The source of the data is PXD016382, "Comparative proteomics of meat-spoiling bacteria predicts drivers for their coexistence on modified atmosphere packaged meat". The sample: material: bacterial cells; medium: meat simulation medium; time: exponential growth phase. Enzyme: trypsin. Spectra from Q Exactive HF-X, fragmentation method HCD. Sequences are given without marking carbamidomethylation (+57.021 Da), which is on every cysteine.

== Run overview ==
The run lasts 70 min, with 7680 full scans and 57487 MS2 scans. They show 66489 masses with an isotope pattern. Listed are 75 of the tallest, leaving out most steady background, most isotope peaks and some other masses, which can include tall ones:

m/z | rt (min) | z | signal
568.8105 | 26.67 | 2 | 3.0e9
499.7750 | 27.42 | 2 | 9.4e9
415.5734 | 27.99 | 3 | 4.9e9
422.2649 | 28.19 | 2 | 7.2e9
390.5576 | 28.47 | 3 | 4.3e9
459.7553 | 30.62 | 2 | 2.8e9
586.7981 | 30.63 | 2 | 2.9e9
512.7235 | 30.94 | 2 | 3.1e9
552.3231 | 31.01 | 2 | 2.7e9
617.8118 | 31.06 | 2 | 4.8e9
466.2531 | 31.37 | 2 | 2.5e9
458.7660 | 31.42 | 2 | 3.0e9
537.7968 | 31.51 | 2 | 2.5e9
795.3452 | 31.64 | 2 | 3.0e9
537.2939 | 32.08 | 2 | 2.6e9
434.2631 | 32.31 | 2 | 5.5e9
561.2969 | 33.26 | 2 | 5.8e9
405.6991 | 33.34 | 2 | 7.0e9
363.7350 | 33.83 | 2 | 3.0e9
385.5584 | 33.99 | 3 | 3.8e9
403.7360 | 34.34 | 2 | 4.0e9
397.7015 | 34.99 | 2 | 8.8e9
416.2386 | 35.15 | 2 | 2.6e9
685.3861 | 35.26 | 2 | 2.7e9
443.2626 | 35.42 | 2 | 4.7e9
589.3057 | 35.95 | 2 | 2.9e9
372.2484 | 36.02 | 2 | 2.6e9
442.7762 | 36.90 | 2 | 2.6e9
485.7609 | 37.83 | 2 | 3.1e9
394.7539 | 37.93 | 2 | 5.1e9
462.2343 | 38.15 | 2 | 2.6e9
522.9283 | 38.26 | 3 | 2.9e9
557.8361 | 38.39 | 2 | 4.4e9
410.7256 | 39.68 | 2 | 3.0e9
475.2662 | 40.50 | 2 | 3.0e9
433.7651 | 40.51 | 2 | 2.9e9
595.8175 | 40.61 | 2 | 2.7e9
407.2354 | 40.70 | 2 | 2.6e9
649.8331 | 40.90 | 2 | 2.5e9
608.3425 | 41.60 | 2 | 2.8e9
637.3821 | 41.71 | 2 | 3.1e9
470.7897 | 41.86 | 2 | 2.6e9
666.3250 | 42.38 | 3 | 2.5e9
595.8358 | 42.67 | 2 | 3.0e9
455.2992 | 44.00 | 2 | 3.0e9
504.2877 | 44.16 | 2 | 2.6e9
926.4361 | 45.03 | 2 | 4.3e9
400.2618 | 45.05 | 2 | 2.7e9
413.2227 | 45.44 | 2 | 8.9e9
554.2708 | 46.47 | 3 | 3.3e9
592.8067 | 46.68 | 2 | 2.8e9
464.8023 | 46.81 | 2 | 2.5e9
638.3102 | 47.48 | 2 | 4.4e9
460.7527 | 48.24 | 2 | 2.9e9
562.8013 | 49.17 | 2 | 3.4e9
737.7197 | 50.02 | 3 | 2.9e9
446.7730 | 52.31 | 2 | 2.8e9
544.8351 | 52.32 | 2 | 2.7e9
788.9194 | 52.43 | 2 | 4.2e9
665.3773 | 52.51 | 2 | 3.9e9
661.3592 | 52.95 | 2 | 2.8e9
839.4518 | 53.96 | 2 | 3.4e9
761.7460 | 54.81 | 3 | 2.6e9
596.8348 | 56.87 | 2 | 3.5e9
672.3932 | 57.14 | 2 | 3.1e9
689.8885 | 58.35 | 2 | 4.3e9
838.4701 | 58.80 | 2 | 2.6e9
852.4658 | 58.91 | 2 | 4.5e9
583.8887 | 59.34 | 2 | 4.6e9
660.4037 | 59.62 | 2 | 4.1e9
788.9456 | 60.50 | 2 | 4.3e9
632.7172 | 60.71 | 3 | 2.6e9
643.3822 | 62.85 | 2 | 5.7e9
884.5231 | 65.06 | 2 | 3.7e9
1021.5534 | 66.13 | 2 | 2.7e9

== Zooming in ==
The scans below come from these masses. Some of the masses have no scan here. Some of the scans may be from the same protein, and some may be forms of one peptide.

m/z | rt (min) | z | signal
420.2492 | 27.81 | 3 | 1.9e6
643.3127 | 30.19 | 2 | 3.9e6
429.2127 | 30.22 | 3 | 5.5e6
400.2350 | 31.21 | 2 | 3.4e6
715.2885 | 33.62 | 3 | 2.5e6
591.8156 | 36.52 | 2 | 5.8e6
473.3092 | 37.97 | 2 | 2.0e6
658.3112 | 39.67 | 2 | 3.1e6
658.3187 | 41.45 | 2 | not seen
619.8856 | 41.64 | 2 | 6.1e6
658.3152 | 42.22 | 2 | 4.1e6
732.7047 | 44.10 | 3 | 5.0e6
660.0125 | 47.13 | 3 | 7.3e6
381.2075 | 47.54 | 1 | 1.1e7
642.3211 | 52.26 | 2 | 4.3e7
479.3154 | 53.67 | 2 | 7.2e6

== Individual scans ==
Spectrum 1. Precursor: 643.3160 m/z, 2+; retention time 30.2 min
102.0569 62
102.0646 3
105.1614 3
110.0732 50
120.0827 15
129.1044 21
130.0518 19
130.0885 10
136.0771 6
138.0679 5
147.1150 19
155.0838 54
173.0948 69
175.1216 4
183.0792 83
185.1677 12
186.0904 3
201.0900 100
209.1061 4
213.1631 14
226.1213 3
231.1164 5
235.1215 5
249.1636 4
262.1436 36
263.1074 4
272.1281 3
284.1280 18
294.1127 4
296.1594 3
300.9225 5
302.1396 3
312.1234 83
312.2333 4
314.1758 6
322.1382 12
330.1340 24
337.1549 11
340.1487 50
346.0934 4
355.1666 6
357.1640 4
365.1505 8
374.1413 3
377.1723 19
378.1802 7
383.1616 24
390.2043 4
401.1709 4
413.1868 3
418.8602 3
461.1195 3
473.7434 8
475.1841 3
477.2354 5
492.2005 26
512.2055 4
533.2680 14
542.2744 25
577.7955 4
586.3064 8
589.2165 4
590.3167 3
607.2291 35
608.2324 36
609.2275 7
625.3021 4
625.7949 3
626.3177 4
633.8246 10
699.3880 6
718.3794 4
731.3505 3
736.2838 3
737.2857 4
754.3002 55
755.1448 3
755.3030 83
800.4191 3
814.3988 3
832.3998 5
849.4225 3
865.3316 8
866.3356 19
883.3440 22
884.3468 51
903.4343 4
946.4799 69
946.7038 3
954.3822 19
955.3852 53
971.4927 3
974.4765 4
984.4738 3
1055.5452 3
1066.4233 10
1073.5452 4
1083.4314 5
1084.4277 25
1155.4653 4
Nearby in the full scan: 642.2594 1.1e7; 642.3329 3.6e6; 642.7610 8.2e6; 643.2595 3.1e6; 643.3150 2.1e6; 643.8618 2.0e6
Marked peaks: 147.1150 y1+ | 390.2043 y4+ | 477.2354 y5+ | 718.3794 y7+ | 849.4225 y8+ | 946.4799 y9+ | 473.7434 y9++ | 542.2744 y10++ | 577.7955 y11++ | 340.1487 b3+ | 129.1044 y1-H2O+ | 130.0885 y1-NH3+ | 832.3998 y8-NH3+ | 533.2680 y10-H2O++ | 322.1382 b3-H2O+ | 102.0569 Imm-E | 110.0732 Imm-H
First choice: MAHPMQLSGGEK - 99%
Protein: ABC transporter domain-containing protein (BTBSAS_90047, A0A2X0QRL2)

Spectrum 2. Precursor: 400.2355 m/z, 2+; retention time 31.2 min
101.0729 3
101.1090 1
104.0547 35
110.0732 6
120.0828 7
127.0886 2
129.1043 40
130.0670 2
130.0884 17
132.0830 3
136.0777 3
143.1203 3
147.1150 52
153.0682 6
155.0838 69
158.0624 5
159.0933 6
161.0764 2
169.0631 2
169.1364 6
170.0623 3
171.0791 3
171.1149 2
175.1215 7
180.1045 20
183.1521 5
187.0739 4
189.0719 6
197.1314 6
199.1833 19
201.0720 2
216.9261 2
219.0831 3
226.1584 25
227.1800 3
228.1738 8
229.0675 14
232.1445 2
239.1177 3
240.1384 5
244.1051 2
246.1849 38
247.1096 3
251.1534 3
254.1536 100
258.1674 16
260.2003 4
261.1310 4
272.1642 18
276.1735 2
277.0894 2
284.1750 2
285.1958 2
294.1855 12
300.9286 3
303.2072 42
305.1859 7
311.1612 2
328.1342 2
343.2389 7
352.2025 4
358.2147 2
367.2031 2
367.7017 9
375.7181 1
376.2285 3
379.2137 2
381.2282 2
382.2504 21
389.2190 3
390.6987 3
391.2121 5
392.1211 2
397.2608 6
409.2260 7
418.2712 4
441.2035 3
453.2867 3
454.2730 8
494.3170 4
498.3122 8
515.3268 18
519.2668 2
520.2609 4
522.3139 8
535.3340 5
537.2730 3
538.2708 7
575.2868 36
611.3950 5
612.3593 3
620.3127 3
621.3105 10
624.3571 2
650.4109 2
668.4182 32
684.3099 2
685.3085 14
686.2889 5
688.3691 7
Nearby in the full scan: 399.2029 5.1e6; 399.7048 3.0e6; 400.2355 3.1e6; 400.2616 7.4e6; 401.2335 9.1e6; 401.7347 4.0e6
Marked peaks: 147.1150 y1+ | 260.2003 y2+ | 397.2608 y3+ | 498.3122 y4+ | 611.3950 y5+ | 668.4182 y6+ | 189.0719 b2+ | 129.1043 y1-H2O+ | 130.0884 y1-NH3+ | 650.4109 y6-H2O+ | 161.0764 a2+ | 101.1090 Imm-K | 104.0547 Imm-M | 110.0732 Imm-H
First choice: MGLTHLK - 99%
Protein: ABC transporter domain-containing protein (BTBSAS_90047, A0A2X0QRL2)

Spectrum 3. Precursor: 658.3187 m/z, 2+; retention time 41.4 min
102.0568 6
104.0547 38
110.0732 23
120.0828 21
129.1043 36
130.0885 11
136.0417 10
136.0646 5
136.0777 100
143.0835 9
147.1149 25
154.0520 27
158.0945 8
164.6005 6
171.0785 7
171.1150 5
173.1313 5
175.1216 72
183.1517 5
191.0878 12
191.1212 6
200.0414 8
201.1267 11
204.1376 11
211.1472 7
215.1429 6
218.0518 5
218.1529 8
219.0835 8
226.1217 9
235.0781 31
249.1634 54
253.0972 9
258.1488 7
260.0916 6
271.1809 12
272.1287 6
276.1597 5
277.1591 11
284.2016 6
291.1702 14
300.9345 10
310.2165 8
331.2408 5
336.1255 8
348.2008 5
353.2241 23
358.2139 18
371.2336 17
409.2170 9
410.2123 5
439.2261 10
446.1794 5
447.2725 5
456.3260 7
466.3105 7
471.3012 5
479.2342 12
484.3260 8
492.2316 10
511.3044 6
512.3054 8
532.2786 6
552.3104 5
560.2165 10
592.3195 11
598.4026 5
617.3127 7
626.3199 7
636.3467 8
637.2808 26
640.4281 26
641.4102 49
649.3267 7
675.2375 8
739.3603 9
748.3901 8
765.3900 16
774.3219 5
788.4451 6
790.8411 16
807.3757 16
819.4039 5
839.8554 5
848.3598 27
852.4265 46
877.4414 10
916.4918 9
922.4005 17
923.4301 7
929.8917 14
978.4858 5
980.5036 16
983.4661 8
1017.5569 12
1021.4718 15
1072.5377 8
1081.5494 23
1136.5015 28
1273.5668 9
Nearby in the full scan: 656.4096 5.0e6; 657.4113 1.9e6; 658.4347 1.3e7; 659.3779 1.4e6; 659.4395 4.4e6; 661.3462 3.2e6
Marked peaks: 147.1149 y1+ | 204.1376 y2+ | 291.1702 y3+ | 479.2342 y5+ | 592.3195 y6+ | 739.3603 y7+ | 980.5036 y10+ | 1081.5494 y11+ | 235.0781 b2+ | 336.1255 b3+ | 129.1043 y1-H2O+ | 130.0885 y1-NH3+ | 788.4451 y8-CH4SO+ | 1017.5569 y11-CH4SO+ | 532.2786 y11-H2O++ | 171.0785 b2-CH4SO+ | 272.1287 b3-CH4SO+ | 446.1794 b5-H2O+ | 626.3199 prec-CH4SO++ | 104.0547 Imm-M
First choice: SM(ox)TGALM(ox)LGMSGK - 99%
Protein: 33 kDa chaperonin (hslO, A0A1D2KFB8)

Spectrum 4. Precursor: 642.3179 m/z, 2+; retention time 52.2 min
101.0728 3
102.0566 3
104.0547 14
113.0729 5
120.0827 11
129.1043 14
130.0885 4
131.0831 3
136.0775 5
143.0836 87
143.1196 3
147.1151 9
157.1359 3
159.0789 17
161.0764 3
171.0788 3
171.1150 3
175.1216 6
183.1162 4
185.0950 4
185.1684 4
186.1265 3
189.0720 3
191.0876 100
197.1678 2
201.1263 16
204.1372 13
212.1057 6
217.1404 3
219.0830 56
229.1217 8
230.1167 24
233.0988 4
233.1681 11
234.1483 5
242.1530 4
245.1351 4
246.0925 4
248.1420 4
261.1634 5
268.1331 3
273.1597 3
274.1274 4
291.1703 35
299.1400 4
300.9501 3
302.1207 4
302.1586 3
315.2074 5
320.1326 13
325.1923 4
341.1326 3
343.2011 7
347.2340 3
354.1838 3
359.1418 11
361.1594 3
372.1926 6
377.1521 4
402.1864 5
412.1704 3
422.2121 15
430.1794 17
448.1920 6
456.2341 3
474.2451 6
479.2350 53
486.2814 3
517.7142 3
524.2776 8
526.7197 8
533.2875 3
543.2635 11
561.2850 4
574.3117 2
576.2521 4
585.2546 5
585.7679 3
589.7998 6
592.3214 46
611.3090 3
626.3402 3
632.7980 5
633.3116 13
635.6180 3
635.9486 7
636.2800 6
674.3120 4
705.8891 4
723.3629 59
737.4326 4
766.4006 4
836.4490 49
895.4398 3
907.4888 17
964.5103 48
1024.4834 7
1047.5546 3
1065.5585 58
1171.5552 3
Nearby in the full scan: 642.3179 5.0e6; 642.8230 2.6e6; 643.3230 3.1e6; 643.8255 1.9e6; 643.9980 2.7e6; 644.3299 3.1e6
Compared with scan 3, this peptide measures about 32.00 Da lighter. Shared peaks include that scan's y1+, y2+, y3+, y5+ and y6+.
Marked peaks: 147.1151 y1+ | 204.1372 y2+ | 291.1703 y3+ | 422.2121 y4+ | 479.2350 y5+ | 592.3214 y6+ | 723.3629 y7+ | 836.4490 y8+ | 907.4888 y9+ | 964.5103 y10+ | 1065.5585 y11+ | 533.2875 y11++ | 219.0830 b2+ | 320.1326 b3+ | 377.1521 b4+ | 448.1920 b5+ | 129.1043 y1-H2O+ | 130.0885 y1-NH3+ | 186.1265 y2-H2O+ | 273.1597 y3-H2O+ | 574.3117 y6-H2O+ | 474.2451 y10-NH3++ | 1047.5546 y11-H2O+ | 524.2776 y11-H2O++ | 589.7998 y12-H2O++ | 302.1207 b3-H2O+ | 359.1418 b4-H2O+ | 430.1794 b5-H2O+ | 543.2635 b6-H2O+ | 674.3120 b7-H2O+ | 191.0876 a2+ | 633.3116 prec-H2O++ | 131.0831 int. TG-CO | 143.1196 int. LG-CO | 159.0789 int. TG | 161.0764 int. GM-CO | 171.1150 int. LG | 189.0720 int. GM | 212.1057 int. TGA-H2O | 217.1404 int. LM-CO | 230.1167 int. TGA | 233.0988 int. MT | 242.1530 int. GAL | 245.1351 int. LM | 302.1586 int. MLG | 343.2011 int. TGAL | 361.1594 int. MTGA | 104.0547 Imm-M
First choice: SMTGALMLGMSGK - 90%
Protein: 33 kDa chaperonin (hslO, A0A1D2KFB8)

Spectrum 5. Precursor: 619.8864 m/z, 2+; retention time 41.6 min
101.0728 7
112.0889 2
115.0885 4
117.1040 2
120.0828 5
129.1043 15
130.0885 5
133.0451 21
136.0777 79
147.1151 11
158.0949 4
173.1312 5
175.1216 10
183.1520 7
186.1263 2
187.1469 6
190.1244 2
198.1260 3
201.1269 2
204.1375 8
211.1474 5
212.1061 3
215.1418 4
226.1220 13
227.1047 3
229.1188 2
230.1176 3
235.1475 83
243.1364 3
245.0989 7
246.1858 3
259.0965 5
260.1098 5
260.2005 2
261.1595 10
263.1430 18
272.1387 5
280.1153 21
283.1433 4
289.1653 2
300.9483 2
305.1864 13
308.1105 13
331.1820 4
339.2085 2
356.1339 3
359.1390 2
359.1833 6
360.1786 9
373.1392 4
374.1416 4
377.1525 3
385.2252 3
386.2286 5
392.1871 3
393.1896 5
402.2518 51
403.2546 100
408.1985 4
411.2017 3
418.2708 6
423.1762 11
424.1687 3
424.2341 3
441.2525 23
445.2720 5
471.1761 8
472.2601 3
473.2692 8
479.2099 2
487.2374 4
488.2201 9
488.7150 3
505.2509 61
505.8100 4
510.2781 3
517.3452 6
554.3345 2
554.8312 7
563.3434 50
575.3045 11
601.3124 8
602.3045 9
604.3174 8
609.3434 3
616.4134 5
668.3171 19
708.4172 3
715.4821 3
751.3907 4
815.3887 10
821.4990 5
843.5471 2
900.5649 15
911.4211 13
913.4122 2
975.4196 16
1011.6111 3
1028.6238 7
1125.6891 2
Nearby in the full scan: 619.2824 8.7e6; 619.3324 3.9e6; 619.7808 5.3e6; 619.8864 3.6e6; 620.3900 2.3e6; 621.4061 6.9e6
Marked peaks: 147.1151 y1+ | 204.1375 y2+ | 305.1864 y3+ | 418.2708 y4+ | 517.3452 y5+ | 616.4134 y6+ | 715.4821 y7+ | 843.5471 y8+ | 900.5649 y9+ | 1028.6238 y10+ | 1125.6891 y11+ | 563.3434 y11++ | 211.1474 b2+ | 339.2085 b3+ | 821.4990 b8+ | 129.1043 y1-H2O+ | 130.0885 y1-NH3+ | 186.1263 y2-H2O+ | 505.8100 y10-H2O++ | 554.3345 y11-H2O++ | 554.8312 y11-NH3++ | 183.1520 a2+ | 101.0728 Imm-Q
First choice: IPQGQVVVITGK - 99%
Protein: ABC transporter domain-containing protein (BTBSAS_90047, A0A2X0QRL2)
Probably mixed in: YVCFYPM(ox)NK, 2+, precursor 619.28. Ions: 261.1595 y2+ | 263.1430 b2+ | 408.1985 y3+ | 423.1762 b3+ | 505.2509 y4+ | 668.3171 y5+ | 815.3887 y6+ | 975.4196 y7+

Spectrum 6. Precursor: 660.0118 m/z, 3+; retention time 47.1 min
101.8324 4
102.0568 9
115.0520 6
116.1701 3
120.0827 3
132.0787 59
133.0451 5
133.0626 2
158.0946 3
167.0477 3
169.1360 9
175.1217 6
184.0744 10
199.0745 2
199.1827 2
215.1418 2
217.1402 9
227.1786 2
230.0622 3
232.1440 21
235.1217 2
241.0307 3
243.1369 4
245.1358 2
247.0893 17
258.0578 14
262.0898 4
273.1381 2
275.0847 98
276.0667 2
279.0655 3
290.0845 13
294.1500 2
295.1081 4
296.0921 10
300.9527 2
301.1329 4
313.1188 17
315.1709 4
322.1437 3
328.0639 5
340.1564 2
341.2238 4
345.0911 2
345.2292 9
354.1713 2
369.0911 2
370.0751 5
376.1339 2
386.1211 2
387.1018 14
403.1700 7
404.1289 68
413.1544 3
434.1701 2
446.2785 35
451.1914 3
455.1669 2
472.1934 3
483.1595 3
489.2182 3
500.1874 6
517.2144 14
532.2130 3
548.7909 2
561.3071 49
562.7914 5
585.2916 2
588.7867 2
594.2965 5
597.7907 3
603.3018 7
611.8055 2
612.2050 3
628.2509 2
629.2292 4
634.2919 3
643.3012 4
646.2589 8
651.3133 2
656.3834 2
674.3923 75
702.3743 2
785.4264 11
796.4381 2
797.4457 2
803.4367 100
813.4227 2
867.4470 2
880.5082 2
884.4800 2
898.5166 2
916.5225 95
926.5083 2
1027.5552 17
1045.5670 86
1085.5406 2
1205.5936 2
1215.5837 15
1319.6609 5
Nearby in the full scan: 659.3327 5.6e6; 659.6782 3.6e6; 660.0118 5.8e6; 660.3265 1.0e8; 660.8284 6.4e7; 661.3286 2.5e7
Marked peaks: none
First choice: no reliable match

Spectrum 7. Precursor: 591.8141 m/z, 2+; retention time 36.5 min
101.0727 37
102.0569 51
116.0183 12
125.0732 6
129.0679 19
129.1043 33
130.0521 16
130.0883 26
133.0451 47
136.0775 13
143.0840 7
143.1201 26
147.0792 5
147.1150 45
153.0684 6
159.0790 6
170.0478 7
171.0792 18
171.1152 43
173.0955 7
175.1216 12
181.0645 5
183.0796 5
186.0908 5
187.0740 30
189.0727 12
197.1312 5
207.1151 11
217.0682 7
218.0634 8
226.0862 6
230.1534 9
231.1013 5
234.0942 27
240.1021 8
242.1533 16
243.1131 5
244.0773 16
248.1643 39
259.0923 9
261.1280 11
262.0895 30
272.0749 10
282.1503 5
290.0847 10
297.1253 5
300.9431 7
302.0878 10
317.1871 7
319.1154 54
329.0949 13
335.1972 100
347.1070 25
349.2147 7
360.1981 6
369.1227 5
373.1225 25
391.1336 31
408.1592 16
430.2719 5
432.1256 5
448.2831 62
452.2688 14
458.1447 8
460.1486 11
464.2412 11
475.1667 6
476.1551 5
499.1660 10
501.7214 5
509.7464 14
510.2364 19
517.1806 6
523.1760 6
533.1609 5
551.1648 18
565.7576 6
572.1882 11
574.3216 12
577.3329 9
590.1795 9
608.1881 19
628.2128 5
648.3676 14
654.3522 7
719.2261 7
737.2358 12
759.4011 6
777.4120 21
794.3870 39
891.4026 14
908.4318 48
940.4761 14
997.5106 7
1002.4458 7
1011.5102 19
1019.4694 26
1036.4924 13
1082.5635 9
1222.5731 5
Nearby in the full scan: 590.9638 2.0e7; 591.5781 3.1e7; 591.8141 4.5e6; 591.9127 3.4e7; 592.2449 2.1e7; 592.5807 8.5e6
Marked peaks: 147.1150 y1+ | 248.1643 y2+ | 349.2147 y3+ | 464.2412 y4+ | 577.3329 y5+ | 648.3676 y6+ | 777.4120 y7+ | 940.4761 y8+ | 1011.5102 y9+ | 171.1152 b2+ | 242.1533 b3+ | 129.1043 y1-H2O+ | 130.0883 y1-NH3+ | 230.1534 y2-H2O+ | 759.4011 y7-H2O+ | 143.1201 a2+ | 102.0569 Imm-E | 136.0775 Imm-Y
First choice: VAAYEAIDTTK with an M+1 precursor - 99%
Protein: ABC transporter domain-containing protein (BTBSAS_90047, A0A2X0QRL2)

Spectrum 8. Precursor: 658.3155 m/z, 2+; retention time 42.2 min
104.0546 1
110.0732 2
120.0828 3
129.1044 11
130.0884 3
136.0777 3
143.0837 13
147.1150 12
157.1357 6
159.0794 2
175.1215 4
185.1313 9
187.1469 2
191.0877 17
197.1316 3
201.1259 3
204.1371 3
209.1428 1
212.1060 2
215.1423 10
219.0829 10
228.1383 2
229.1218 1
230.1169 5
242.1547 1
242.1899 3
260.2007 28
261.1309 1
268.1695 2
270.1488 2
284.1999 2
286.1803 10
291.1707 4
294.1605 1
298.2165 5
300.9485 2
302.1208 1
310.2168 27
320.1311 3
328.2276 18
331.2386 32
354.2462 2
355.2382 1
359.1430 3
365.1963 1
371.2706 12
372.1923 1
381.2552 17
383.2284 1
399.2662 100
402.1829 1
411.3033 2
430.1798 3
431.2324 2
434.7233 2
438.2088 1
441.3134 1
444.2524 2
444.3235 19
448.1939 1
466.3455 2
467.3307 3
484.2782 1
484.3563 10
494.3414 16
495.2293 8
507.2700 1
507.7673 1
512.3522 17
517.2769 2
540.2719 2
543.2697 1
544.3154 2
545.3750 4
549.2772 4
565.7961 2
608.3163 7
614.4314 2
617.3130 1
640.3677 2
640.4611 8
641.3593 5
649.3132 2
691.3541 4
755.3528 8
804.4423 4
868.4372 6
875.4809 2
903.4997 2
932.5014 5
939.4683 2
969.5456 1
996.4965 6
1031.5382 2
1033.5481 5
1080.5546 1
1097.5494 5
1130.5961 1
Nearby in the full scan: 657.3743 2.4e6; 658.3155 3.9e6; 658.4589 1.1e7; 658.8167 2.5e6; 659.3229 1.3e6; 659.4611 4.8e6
Same precursor as scan 3. A modification may sit on another residue here, which would move the fragments between the two sites. The peaks in common include scan 3's y1+, y2+ and y3+.
Marked peaks: 147.1150 y1+ | 204.1371 y2+ | 291.1707 y3+ | 438.2088 y4+ | 495.2293 y5+ | 608.3163 y6+ | 755.3528 y7+ | 868.4372 y8+ | 434.7233 y8++ | 939.4683 y9+ | 996.4965 y10+ | 1097.5494 y11+ | 549.2772 y11++ | 219.0829 b2+ | 320.1311 b3+ | 448.1939 b5+ | 129.1044 y1-H2O+ | 130.0884 y1-NH3+ | 431.2324 y5-CH4SO+ | 544.3154 y6-CH4SO+ | 691.3541 y7-CH4SO+ | 804.4423 y8-CH4SO+ | 875.4809 y9-CH4SO+ | 932.5014 y10-CH4SO+ | 1033.5481 y11-CH4SO+ | 517.2769 y11-CH4SO++ | 540.2719 y11-H2O++ | 302.1208 b3-H2O+ | 359.1430 b4-H2O+ | 430.1798 b5-H2O+ | 543.2697 b6-H2O+ | 191.0877 a2+ | 649.3132 prec-H2O++ | 104.0546 Imm-M
First choice: SMTGALM(ox)LGM(ox)SGK - 99%
Protein: 33 kDa chaperonin (hslO, A0A1D2KFB8)

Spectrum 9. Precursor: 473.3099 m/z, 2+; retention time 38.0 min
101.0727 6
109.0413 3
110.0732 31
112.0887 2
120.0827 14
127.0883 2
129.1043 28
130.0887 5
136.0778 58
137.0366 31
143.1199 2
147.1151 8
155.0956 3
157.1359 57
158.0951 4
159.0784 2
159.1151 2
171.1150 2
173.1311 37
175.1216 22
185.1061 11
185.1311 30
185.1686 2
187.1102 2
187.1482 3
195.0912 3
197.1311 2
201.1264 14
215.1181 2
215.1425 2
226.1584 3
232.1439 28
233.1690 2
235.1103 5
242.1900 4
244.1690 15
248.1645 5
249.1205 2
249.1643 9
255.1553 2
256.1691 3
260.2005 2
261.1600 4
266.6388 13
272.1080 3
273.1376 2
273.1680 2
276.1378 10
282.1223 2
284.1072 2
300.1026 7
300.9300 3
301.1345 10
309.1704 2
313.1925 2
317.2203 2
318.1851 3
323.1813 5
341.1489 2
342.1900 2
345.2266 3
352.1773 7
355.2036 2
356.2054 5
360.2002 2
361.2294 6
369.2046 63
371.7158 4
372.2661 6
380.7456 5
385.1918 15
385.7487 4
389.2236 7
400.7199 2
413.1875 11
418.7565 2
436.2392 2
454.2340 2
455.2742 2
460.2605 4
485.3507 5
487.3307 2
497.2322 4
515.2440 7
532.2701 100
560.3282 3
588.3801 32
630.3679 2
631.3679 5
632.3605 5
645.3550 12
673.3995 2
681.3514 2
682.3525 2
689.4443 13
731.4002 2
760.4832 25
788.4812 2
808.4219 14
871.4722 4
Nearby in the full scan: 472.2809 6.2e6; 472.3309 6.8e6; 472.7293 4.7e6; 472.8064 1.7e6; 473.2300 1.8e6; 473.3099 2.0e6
Marked peaks: 147.1151 y1+ | 244.1690 y2+ | 372.2661 y3+ | 485.3507 y4+ | 689.4443 y6+ | 345.2266 y6++ | 760.4832 y7+ | 380.7456 y7++ | 185.1311 b2+ | 256.1691 b3+ | 313.1925 b4+ | 460.2605 b5+ | 129.1043 y1-H2O+ | 130.0887 y1-NH3+ | 226.1584 y2-H2O+ | 157.1359 a2+ | 276.1378 int. AGF | 318.1851 int. GFI | 389.2236 int. LAGF | 120.0827 Imm-F
First choice: ALAGFIKPK with an M+1 precursor - 99%
Protein: ABC transporter domain-containing protein (BTBSAS_90047, A0A2X0QRL2)

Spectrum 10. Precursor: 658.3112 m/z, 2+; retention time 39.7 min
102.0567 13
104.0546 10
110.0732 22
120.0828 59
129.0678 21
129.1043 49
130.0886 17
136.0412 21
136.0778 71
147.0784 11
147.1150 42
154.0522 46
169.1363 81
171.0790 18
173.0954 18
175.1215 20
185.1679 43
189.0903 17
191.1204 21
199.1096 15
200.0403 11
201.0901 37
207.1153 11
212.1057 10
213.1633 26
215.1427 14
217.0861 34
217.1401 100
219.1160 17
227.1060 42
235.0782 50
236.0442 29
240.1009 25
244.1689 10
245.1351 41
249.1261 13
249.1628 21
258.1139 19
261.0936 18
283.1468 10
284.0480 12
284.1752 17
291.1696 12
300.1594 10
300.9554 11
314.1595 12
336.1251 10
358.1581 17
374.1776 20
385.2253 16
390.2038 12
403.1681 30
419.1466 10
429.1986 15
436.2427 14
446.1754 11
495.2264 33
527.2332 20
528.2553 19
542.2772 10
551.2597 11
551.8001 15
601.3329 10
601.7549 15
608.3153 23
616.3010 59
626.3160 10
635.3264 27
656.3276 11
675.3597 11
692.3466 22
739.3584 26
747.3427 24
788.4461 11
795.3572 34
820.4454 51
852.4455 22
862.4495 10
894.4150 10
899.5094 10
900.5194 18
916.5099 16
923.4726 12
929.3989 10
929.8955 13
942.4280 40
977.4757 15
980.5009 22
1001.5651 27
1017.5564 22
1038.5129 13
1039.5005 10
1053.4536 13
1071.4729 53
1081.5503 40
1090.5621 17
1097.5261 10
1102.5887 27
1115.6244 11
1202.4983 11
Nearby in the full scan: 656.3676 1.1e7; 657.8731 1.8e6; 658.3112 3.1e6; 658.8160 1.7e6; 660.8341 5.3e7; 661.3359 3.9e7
Same precursor as scan 8, but 3 min earlier. A modification may sit on another residue here, which would move the fragments between the two sites. The peaks in common include scan 8's y1+, y3+, y5+ and y6+.
Marked peaks: 147.1150 y1+ | 291.1696 y3+ | 495.2264 y5+ | 608.3153 y6+ | 739.3584 y7+ | 852.4455 y8+ | 923.4726 y9+ | 980.5009 y10+ | 1081.5503 y11+ | 235.0782 b2+ | 336.1251 b3+ | 129.1043 y1-H2O+ | 130.0886 y1-NH3+ | 675.3597 y7-CH4SO+ | 788.4461 y8-CH4SO+ | 1017.5564 y11-CH4SO+ | 171.0790 b2-CH4SO+ | 446.1754 b5-H2O+ | 626.3160 prec-CH4SO++ | 104.0546 Imm-M
First choice: SM(ox)TGALMLGM(ox)SGK - 90%
Protein: 33 kDa chaperonin (hslO, A0A1D2KFB8)

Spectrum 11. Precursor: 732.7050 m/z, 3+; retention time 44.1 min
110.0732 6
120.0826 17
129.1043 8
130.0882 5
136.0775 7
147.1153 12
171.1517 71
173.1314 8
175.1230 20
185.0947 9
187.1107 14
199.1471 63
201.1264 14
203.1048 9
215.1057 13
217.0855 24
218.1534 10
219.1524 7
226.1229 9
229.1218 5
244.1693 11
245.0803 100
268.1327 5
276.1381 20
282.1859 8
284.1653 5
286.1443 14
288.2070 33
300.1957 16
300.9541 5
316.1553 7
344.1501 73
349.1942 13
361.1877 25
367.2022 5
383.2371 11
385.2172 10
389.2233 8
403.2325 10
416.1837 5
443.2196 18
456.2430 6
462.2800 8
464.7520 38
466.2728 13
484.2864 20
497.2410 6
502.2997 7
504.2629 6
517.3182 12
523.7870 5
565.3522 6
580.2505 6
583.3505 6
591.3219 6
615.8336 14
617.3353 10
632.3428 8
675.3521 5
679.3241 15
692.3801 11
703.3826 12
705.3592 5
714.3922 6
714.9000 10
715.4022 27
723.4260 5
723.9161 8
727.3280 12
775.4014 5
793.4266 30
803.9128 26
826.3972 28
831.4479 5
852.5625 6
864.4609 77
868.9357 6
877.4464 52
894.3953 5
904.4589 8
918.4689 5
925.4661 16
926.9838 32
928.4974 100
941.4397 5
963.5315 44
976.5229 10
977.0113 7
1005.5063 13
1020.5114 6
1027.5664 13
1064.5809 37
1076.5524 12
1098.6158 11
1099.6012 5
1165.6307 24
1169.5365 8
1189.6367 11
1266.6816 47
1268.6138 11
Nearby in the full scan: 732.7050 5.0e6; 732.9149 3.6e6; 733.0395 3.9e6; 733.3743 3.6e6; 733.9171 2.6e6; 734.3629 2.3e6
Marked peaks: 175.1230 y1+ | 517.3182 y4+ | 632.3428 y5+ | 703.3826 y6+ | 831.4479 y7+ | 928.4974 y8+ | 464.7520 y8++ | 1027.5664 y9+ | 1098.6158 y10+ | 675.3521 y12++ | 775.4014 y14++ | 803.9128 y15++ | 877.4464 y16++ | 926.9838 y17++ | 976.5229 y18++ | 245.0803 b2+ | 344.1501 b3+ | 443.2196 b4+ | 1169.5365 b11+ | 1268.6138 b12+ | 456.2430 y8-NH3++ | 868.9357 y16-NH3++ | 918.4689 y17-NH3++ | 217.0855 a2+ | 316.1553 a3+ | 276.1381 int. FGA | 110.0732 Imm-H | 120.0826 Imm-F
First choice: DEVVFGAENHAVPQADIQTR - 99%
Protein: ABC transporter domain-containing protein (BTBSAS_90047, A0A2X0QRL2)
Probably mixed in: VVTTTVATTEIMAK, 2+, precursor 732.91. Ions: 147.1153 y1+ | 199.1471 b2+ | 218.1534 y2+ | 300.1957 b3+ | 349.1942 y3+ | 462.2800 y4+ | 591.3219 y5+ | 793.4266 y7+ | 864.4609 y8+ | 963.5315 y9+ | 1064.5809 y10+ | 1165.6307 y11+ | 1266.6816 y12+

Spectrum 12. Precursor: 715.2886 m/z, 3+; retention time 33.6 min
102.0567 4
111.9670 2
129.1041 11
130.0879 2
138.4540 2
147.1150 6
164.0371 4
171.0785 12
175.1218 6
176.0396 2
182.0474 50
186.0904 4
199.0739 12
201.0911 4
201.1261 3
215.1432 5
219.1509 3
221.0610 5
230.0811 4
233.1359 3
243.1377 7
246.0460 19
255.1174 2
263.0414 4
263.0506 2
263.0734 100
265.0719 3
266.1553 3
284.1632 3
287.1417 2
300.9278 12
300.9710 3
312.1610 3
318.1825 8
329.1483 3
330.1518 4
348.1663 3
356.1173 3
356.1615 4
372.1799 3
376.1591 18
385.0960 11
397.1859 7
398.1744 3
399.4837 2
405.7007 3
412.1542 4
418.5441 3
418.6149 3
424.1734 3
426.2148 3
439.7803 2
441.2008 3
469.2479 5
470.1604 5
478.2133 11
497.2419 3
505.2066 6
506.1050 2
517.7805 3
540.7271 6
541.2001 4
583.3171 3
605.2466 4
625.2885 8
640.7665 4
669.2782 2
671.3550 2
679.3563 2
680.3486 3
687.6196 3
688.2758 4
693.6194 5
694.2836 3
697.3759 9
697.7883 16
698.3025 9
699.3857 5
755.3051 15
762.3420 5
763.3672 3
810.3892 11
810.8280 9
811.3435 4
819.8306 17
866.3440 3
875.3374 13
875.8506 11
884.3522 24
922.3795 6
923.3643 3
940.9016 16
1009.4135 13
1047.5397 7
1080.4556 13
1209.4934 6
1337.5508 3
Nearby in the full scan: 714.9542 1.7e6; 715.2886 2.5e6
Marked peaks: 147.1150 y1+ | 318.1825 y3+ | 478.2133 y4+ | 625.2885 y5+ | 762.3420 y6+ | 922.3795 y7+ | 1009.4135 y8+ | 505.2066 y8++ | 1080.4556 y9+ | 540.7271 y9++ | 1209.4934 y10+ | 605.2466 y10++ | 640.7665 y11++ | 1337.5508 y12+ | 669.2782 y12++ | 697.7883 y13++ | 755.3051 y14++ | 819.8306 y15++ | 884.3522 y16++ | 940.9016 y17++ | 263.0734 b2+ | 376.1591 b3+ | 129.1041 y1-H2O+ | 130.0879 y1-NH3+ | 810.8280 y15-H2O++ | 875.3374 y16-H2O++ | 875.8506 y16-NH3++ | 199.0739 b2-CH4SO+ | 312.1610 b3-CH4SO+ | 441.2008 b4-CH4SO+ | 348.1663 a3+ | 693.6194 prec-CH4SO+++ | 186.0904 int. GGA | 201.0911 int. AE | 215.1432 int. IE-CO | 230.0811 int. DGG | 243.1377 int. IE | 329.1483 int. GAEA | 372.1799 int. IEE | 102.0567 Imm-E
First choice: DM(ox)IEEDGGAEASCHFCGNK with an M+1 precursor - 99%
Protein: 33 kDa chaperonin (hslO, A0A1D2KFB8)

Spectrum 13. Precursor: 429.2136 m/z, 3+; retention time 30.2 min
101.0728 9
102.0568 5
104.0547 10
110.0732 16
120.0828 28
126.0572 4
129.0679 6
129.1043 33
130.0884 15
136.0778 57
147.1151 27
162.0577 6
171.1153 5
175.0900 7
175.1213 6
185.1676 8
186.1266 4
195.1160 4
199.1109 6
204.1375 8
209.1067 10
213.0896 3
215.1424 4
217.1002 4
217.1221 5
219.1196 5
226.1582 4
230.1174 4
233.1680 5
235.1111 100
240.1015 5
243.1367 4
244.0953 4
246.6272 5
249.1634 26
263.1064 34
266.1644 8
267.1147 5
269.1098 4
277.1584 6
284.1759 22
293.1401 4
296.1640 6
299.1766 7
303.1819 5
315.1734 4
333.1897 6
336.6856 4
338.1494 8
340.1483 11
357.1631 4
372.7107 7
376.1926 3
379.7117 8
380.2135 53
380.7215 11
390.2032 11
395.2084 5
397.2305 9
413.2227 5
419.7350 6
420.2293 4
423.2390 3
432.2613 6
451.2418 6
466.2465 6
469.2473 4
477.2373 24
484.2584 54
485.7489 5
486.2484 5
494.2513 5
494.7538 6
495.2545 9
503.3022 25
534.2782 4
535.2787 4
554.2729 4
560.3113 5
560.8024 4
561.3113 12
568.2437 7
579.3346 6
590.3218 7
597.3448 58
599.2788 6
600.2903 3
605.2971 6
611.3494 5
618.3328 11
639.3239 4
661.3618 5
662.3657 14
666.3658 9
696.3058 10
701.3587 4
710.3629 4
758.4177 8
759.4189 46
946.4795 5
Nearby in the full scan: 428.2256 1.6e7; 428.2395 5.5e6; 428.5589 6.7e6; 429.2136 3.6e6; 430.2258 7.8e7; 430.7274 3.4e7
The same neutral mass as scan 1, in a different charge state and at about the same time. Recurring here: that scan's b3+, y1+, y4+, y5+ and y9+.
Marked peaks: 147.1151 y1+ | 390.2032 y4+ | 477.2373 y5+ | 590.3218 y6+ | 946.4795 y9+ | 340.1483 b3+ | 568.2437 b5+ | 696.3058 b6+ | 129.1043 y1-H2O+ | 130.0884 y1-NH3+ | 315.1734 y3-H2O+ | 230.1174 y5-H2O++ | 701.3587 y7-NH3+ | 175.0900 a2+ | 101.0728 Imm-Q | 102.0568 Imm-E | 104.0547 Imm-M | 110.0732 Imm-H
First choice: MAHPMQLSGGEK - 90%
Protein: ABC transporter domain-containing protein (BTBSAS_90047, A0A2X0QRL2)

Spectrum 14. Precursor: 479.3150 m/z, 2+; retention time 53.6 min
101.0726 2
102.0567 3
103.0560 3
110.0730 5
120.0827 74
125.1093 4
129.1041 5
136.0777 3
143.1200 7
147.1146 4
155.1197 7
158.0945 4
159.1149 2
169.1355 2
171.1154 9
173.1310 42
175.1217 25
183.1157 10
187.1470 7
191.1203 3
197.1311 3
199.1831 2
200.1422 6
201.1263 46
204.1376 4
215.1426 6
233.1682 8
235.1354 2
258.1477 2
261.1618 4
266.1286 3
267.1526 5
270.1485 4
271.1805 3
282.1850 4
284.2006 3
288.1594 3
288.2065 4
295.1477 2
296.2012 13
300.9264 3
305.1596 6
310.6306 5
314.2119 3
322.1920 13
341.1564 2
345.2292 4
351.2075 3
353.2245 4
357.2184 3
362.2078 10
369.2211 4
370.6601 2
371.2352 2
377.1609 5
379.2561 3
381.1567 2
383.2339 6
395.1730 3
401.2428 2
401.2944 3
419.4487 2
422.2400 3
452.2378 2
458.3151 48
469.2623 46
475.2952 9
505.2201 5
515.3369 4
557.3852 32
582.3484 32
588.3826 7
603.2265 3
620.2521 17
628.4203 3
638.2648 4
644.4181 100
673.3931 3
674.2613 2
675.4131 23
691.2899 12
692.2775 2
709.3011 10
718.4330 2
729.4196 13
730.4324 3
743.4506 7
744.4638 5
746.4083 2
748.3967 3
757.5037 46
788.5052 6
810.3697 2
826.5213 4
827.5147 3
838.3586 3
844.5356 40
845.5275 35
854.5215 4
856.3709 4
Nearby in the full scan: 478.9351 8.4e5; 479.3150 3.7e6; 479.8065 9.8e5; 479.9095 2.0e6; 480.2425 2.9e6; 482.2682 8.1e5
Marked peaks: 175.1217 y1+ | 288.2065 y2+ | 401.2944 y3+ | 458.3151 y4+ | 557.3852 y5+ | 644.4181 y6+ | 757.5037 y7+ | 379.2561 y7++ | 844.5356 y8+ | 201.1263 b2+ | 314.2119 b3+ | 401.2428 b4+ | 158.0945 y1-NH3+ | 271.1805 y2-NH3+ | 826.5213 y8-H2O+ | 827.5147 y8-NH3+ | 183.1157 b2-H2O+ | 296.2012 b3-H2O+ | 383.2339 b4-H2O+ | 173.1310 a2+ | 270.1485 int. SIS-H2O | 288.1594 int. SIS | 357.2184 int. ISVG
First choice: LSISVGLIR - 99%
Protein: ABC transporter domain-containing protein (BTBSAS_90047, A0A2X0QRL2)
Probably mixed in: LGISLLGTGK, 2+, precursor 479.81. Ions: 147.1146 y1+ | 171.1154 b2+ | 204.1376 y2+ | 284.2006 b3+ | 362.2078 y4+ | 371.2352 b4+ | 475.2952 y5+ | 588.3826 y6+ | 675.4131 y7+

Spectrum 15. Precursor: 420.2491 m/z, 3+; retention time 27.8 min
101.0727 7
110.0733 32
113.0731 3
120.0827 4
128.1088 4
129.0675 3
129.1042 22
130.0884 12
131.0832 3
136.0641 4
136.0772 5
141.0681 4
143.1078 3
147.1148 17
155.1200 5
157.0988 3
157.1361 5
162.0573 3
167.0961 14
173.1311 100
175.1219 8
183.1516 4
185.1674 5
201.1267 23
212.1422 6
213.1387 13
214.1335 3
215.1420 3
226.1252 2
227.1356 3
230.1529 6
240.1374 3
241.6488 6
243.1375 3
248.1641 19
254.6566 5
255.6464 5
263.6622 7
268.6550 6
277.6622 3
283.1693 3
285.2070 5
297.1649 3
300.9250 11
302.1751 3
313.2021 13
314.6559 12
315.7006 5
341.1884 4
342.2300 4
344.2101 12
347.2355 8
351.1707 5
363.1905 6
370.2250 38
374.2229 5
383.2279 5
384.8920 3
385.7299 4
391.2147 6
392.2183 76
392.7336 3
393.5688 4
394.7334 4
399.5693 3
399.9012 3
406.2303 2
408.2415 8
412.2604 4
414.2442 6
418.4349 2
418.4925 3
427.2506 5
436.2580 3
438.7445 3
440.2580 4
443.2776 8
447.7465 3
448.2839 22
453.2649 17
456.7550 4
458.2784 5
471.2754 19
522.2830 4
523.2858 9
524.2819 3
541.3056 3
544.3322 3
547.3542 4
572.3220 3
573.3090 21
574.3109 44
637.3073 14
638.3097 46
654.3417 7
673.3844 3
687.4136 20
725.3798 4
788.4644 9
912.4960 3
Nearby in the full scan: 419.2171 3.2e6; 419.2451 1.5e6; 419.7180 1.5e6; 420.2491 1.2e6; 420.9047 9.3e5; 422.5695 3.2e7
Marked peaks: 147.1148 y1+ | 248.1641 y2+ | 347.2355 y3+ | 448.2839 y4+ | 547.3542 y5+ | 315.7006 y6++ | 687.4136 y7+ | 344.2101 y7++ | 788.4644 y8+ | 394.7334 y8++ | 214.1335 b2+ | 313.2021 b3+ | 370.2250 b4+ | 471.2754 b5+ | 572.3220 b6+ | 406.2303 b9++ | 912.4960 b10+ | 456.7550 b10++ | 129.1042 y1-H2O+ | 130.0884 y1-NH3+ | 230.1529 y2-H2O+ | 385.7299 y8-H2O++ | 436.2580 y9-H2O++ | 453.2649 b5-H2O+ | 227.1356 b5-H2O++ | 277.6622 b6-H2O++ | 447.7465 b10-H2O++ | 285.2070 a3+ | 342.2300 a4+ | 443.2776 a5+ | 544.3322 a6+ | 414.2442 prec-H2O+++ | 240.1374 int. GT(-h2o)V | 302.1751 int. TVT | 341.1884 int. TGT(-h2o)V
First choice: RGVGTTGT(-h2o)VTVTK - 85%
Protein: 33 kDa chaperonin (hslO, A0A1D2KFB8)

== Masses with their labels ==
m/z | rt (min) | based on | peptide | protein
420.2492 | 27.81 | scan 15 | RGVGTTGT(-h2o)VTVTK | hslO
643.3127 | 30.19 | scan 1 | MAHPMQLSGGEK | ABC transporter domain-containing protein (A0A2X0QRL2)
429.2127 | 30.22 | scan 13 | MAHPMQLSGGEK | ABC transporter domain-containing protein (A0A2X0QRL2)
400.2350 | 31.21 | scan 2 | MGLTHLK | ABC transporter domain-containing protein (A0A2X0QRL2)
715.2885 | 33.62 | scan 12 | DM(ox)IEEDGGAEASCHFCGNK with an M+1 precursor | hslO
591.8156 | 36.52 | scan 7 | VAAYEAIDTTK with an M+1 precursor | ABC transporter domain-containing protein (A0A2X0QRL2)
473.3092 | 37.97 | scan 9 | ALAGFIKPK with an M+1 precursor | ABC transporter domain-containing protein (A0A2X0QRL2)
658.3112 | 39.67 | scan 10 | SM(ox)TGALMLGM(ox)SGK | hslO
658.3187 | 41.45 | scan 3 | SM(ox)TGALM(ox)LGMSGK | hslO
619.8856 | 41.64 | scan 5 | IPQGQVVVITGK | ABC transporter domain-containing protein (A0A2X0QRL2)
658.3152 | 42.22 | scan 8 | SMTGALM(ox)LGM(ox)SGK | hslO
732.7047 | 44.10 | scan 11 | DEVVFGAENHAVPQADIQTR | ABC transporter domain-containing protein (A0A2X0QRL2)
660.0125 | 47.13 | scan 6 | not assigned | -
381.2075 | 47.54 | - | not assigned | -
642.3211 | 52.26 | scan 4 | SMTGALMLGMSGK | hslO
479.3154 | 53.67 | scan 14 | LSISVGLIR | ABC transporter domain-containing protein (A0A2X0QRL2)

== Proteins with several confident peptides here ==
- Scans 1, 2, 5, 7, 9, 11, 13 and 14: 7 peptides of ABC transporter domain-containing protein (BTBSAS_90047, A0A2X0QRL2). These scans cover residues 26-37, 102-121, 248-258, 308-316, 377-395 and 398-406 of its 483 residues.
- Scans 3, 4, 8, 10, 12 and 15: 3 peptides of 33 kDa chaperonin (hslO, A0A1D2KFB8). These scans cover residues 46-58, 110-122 and 258-276 of its 294 residues.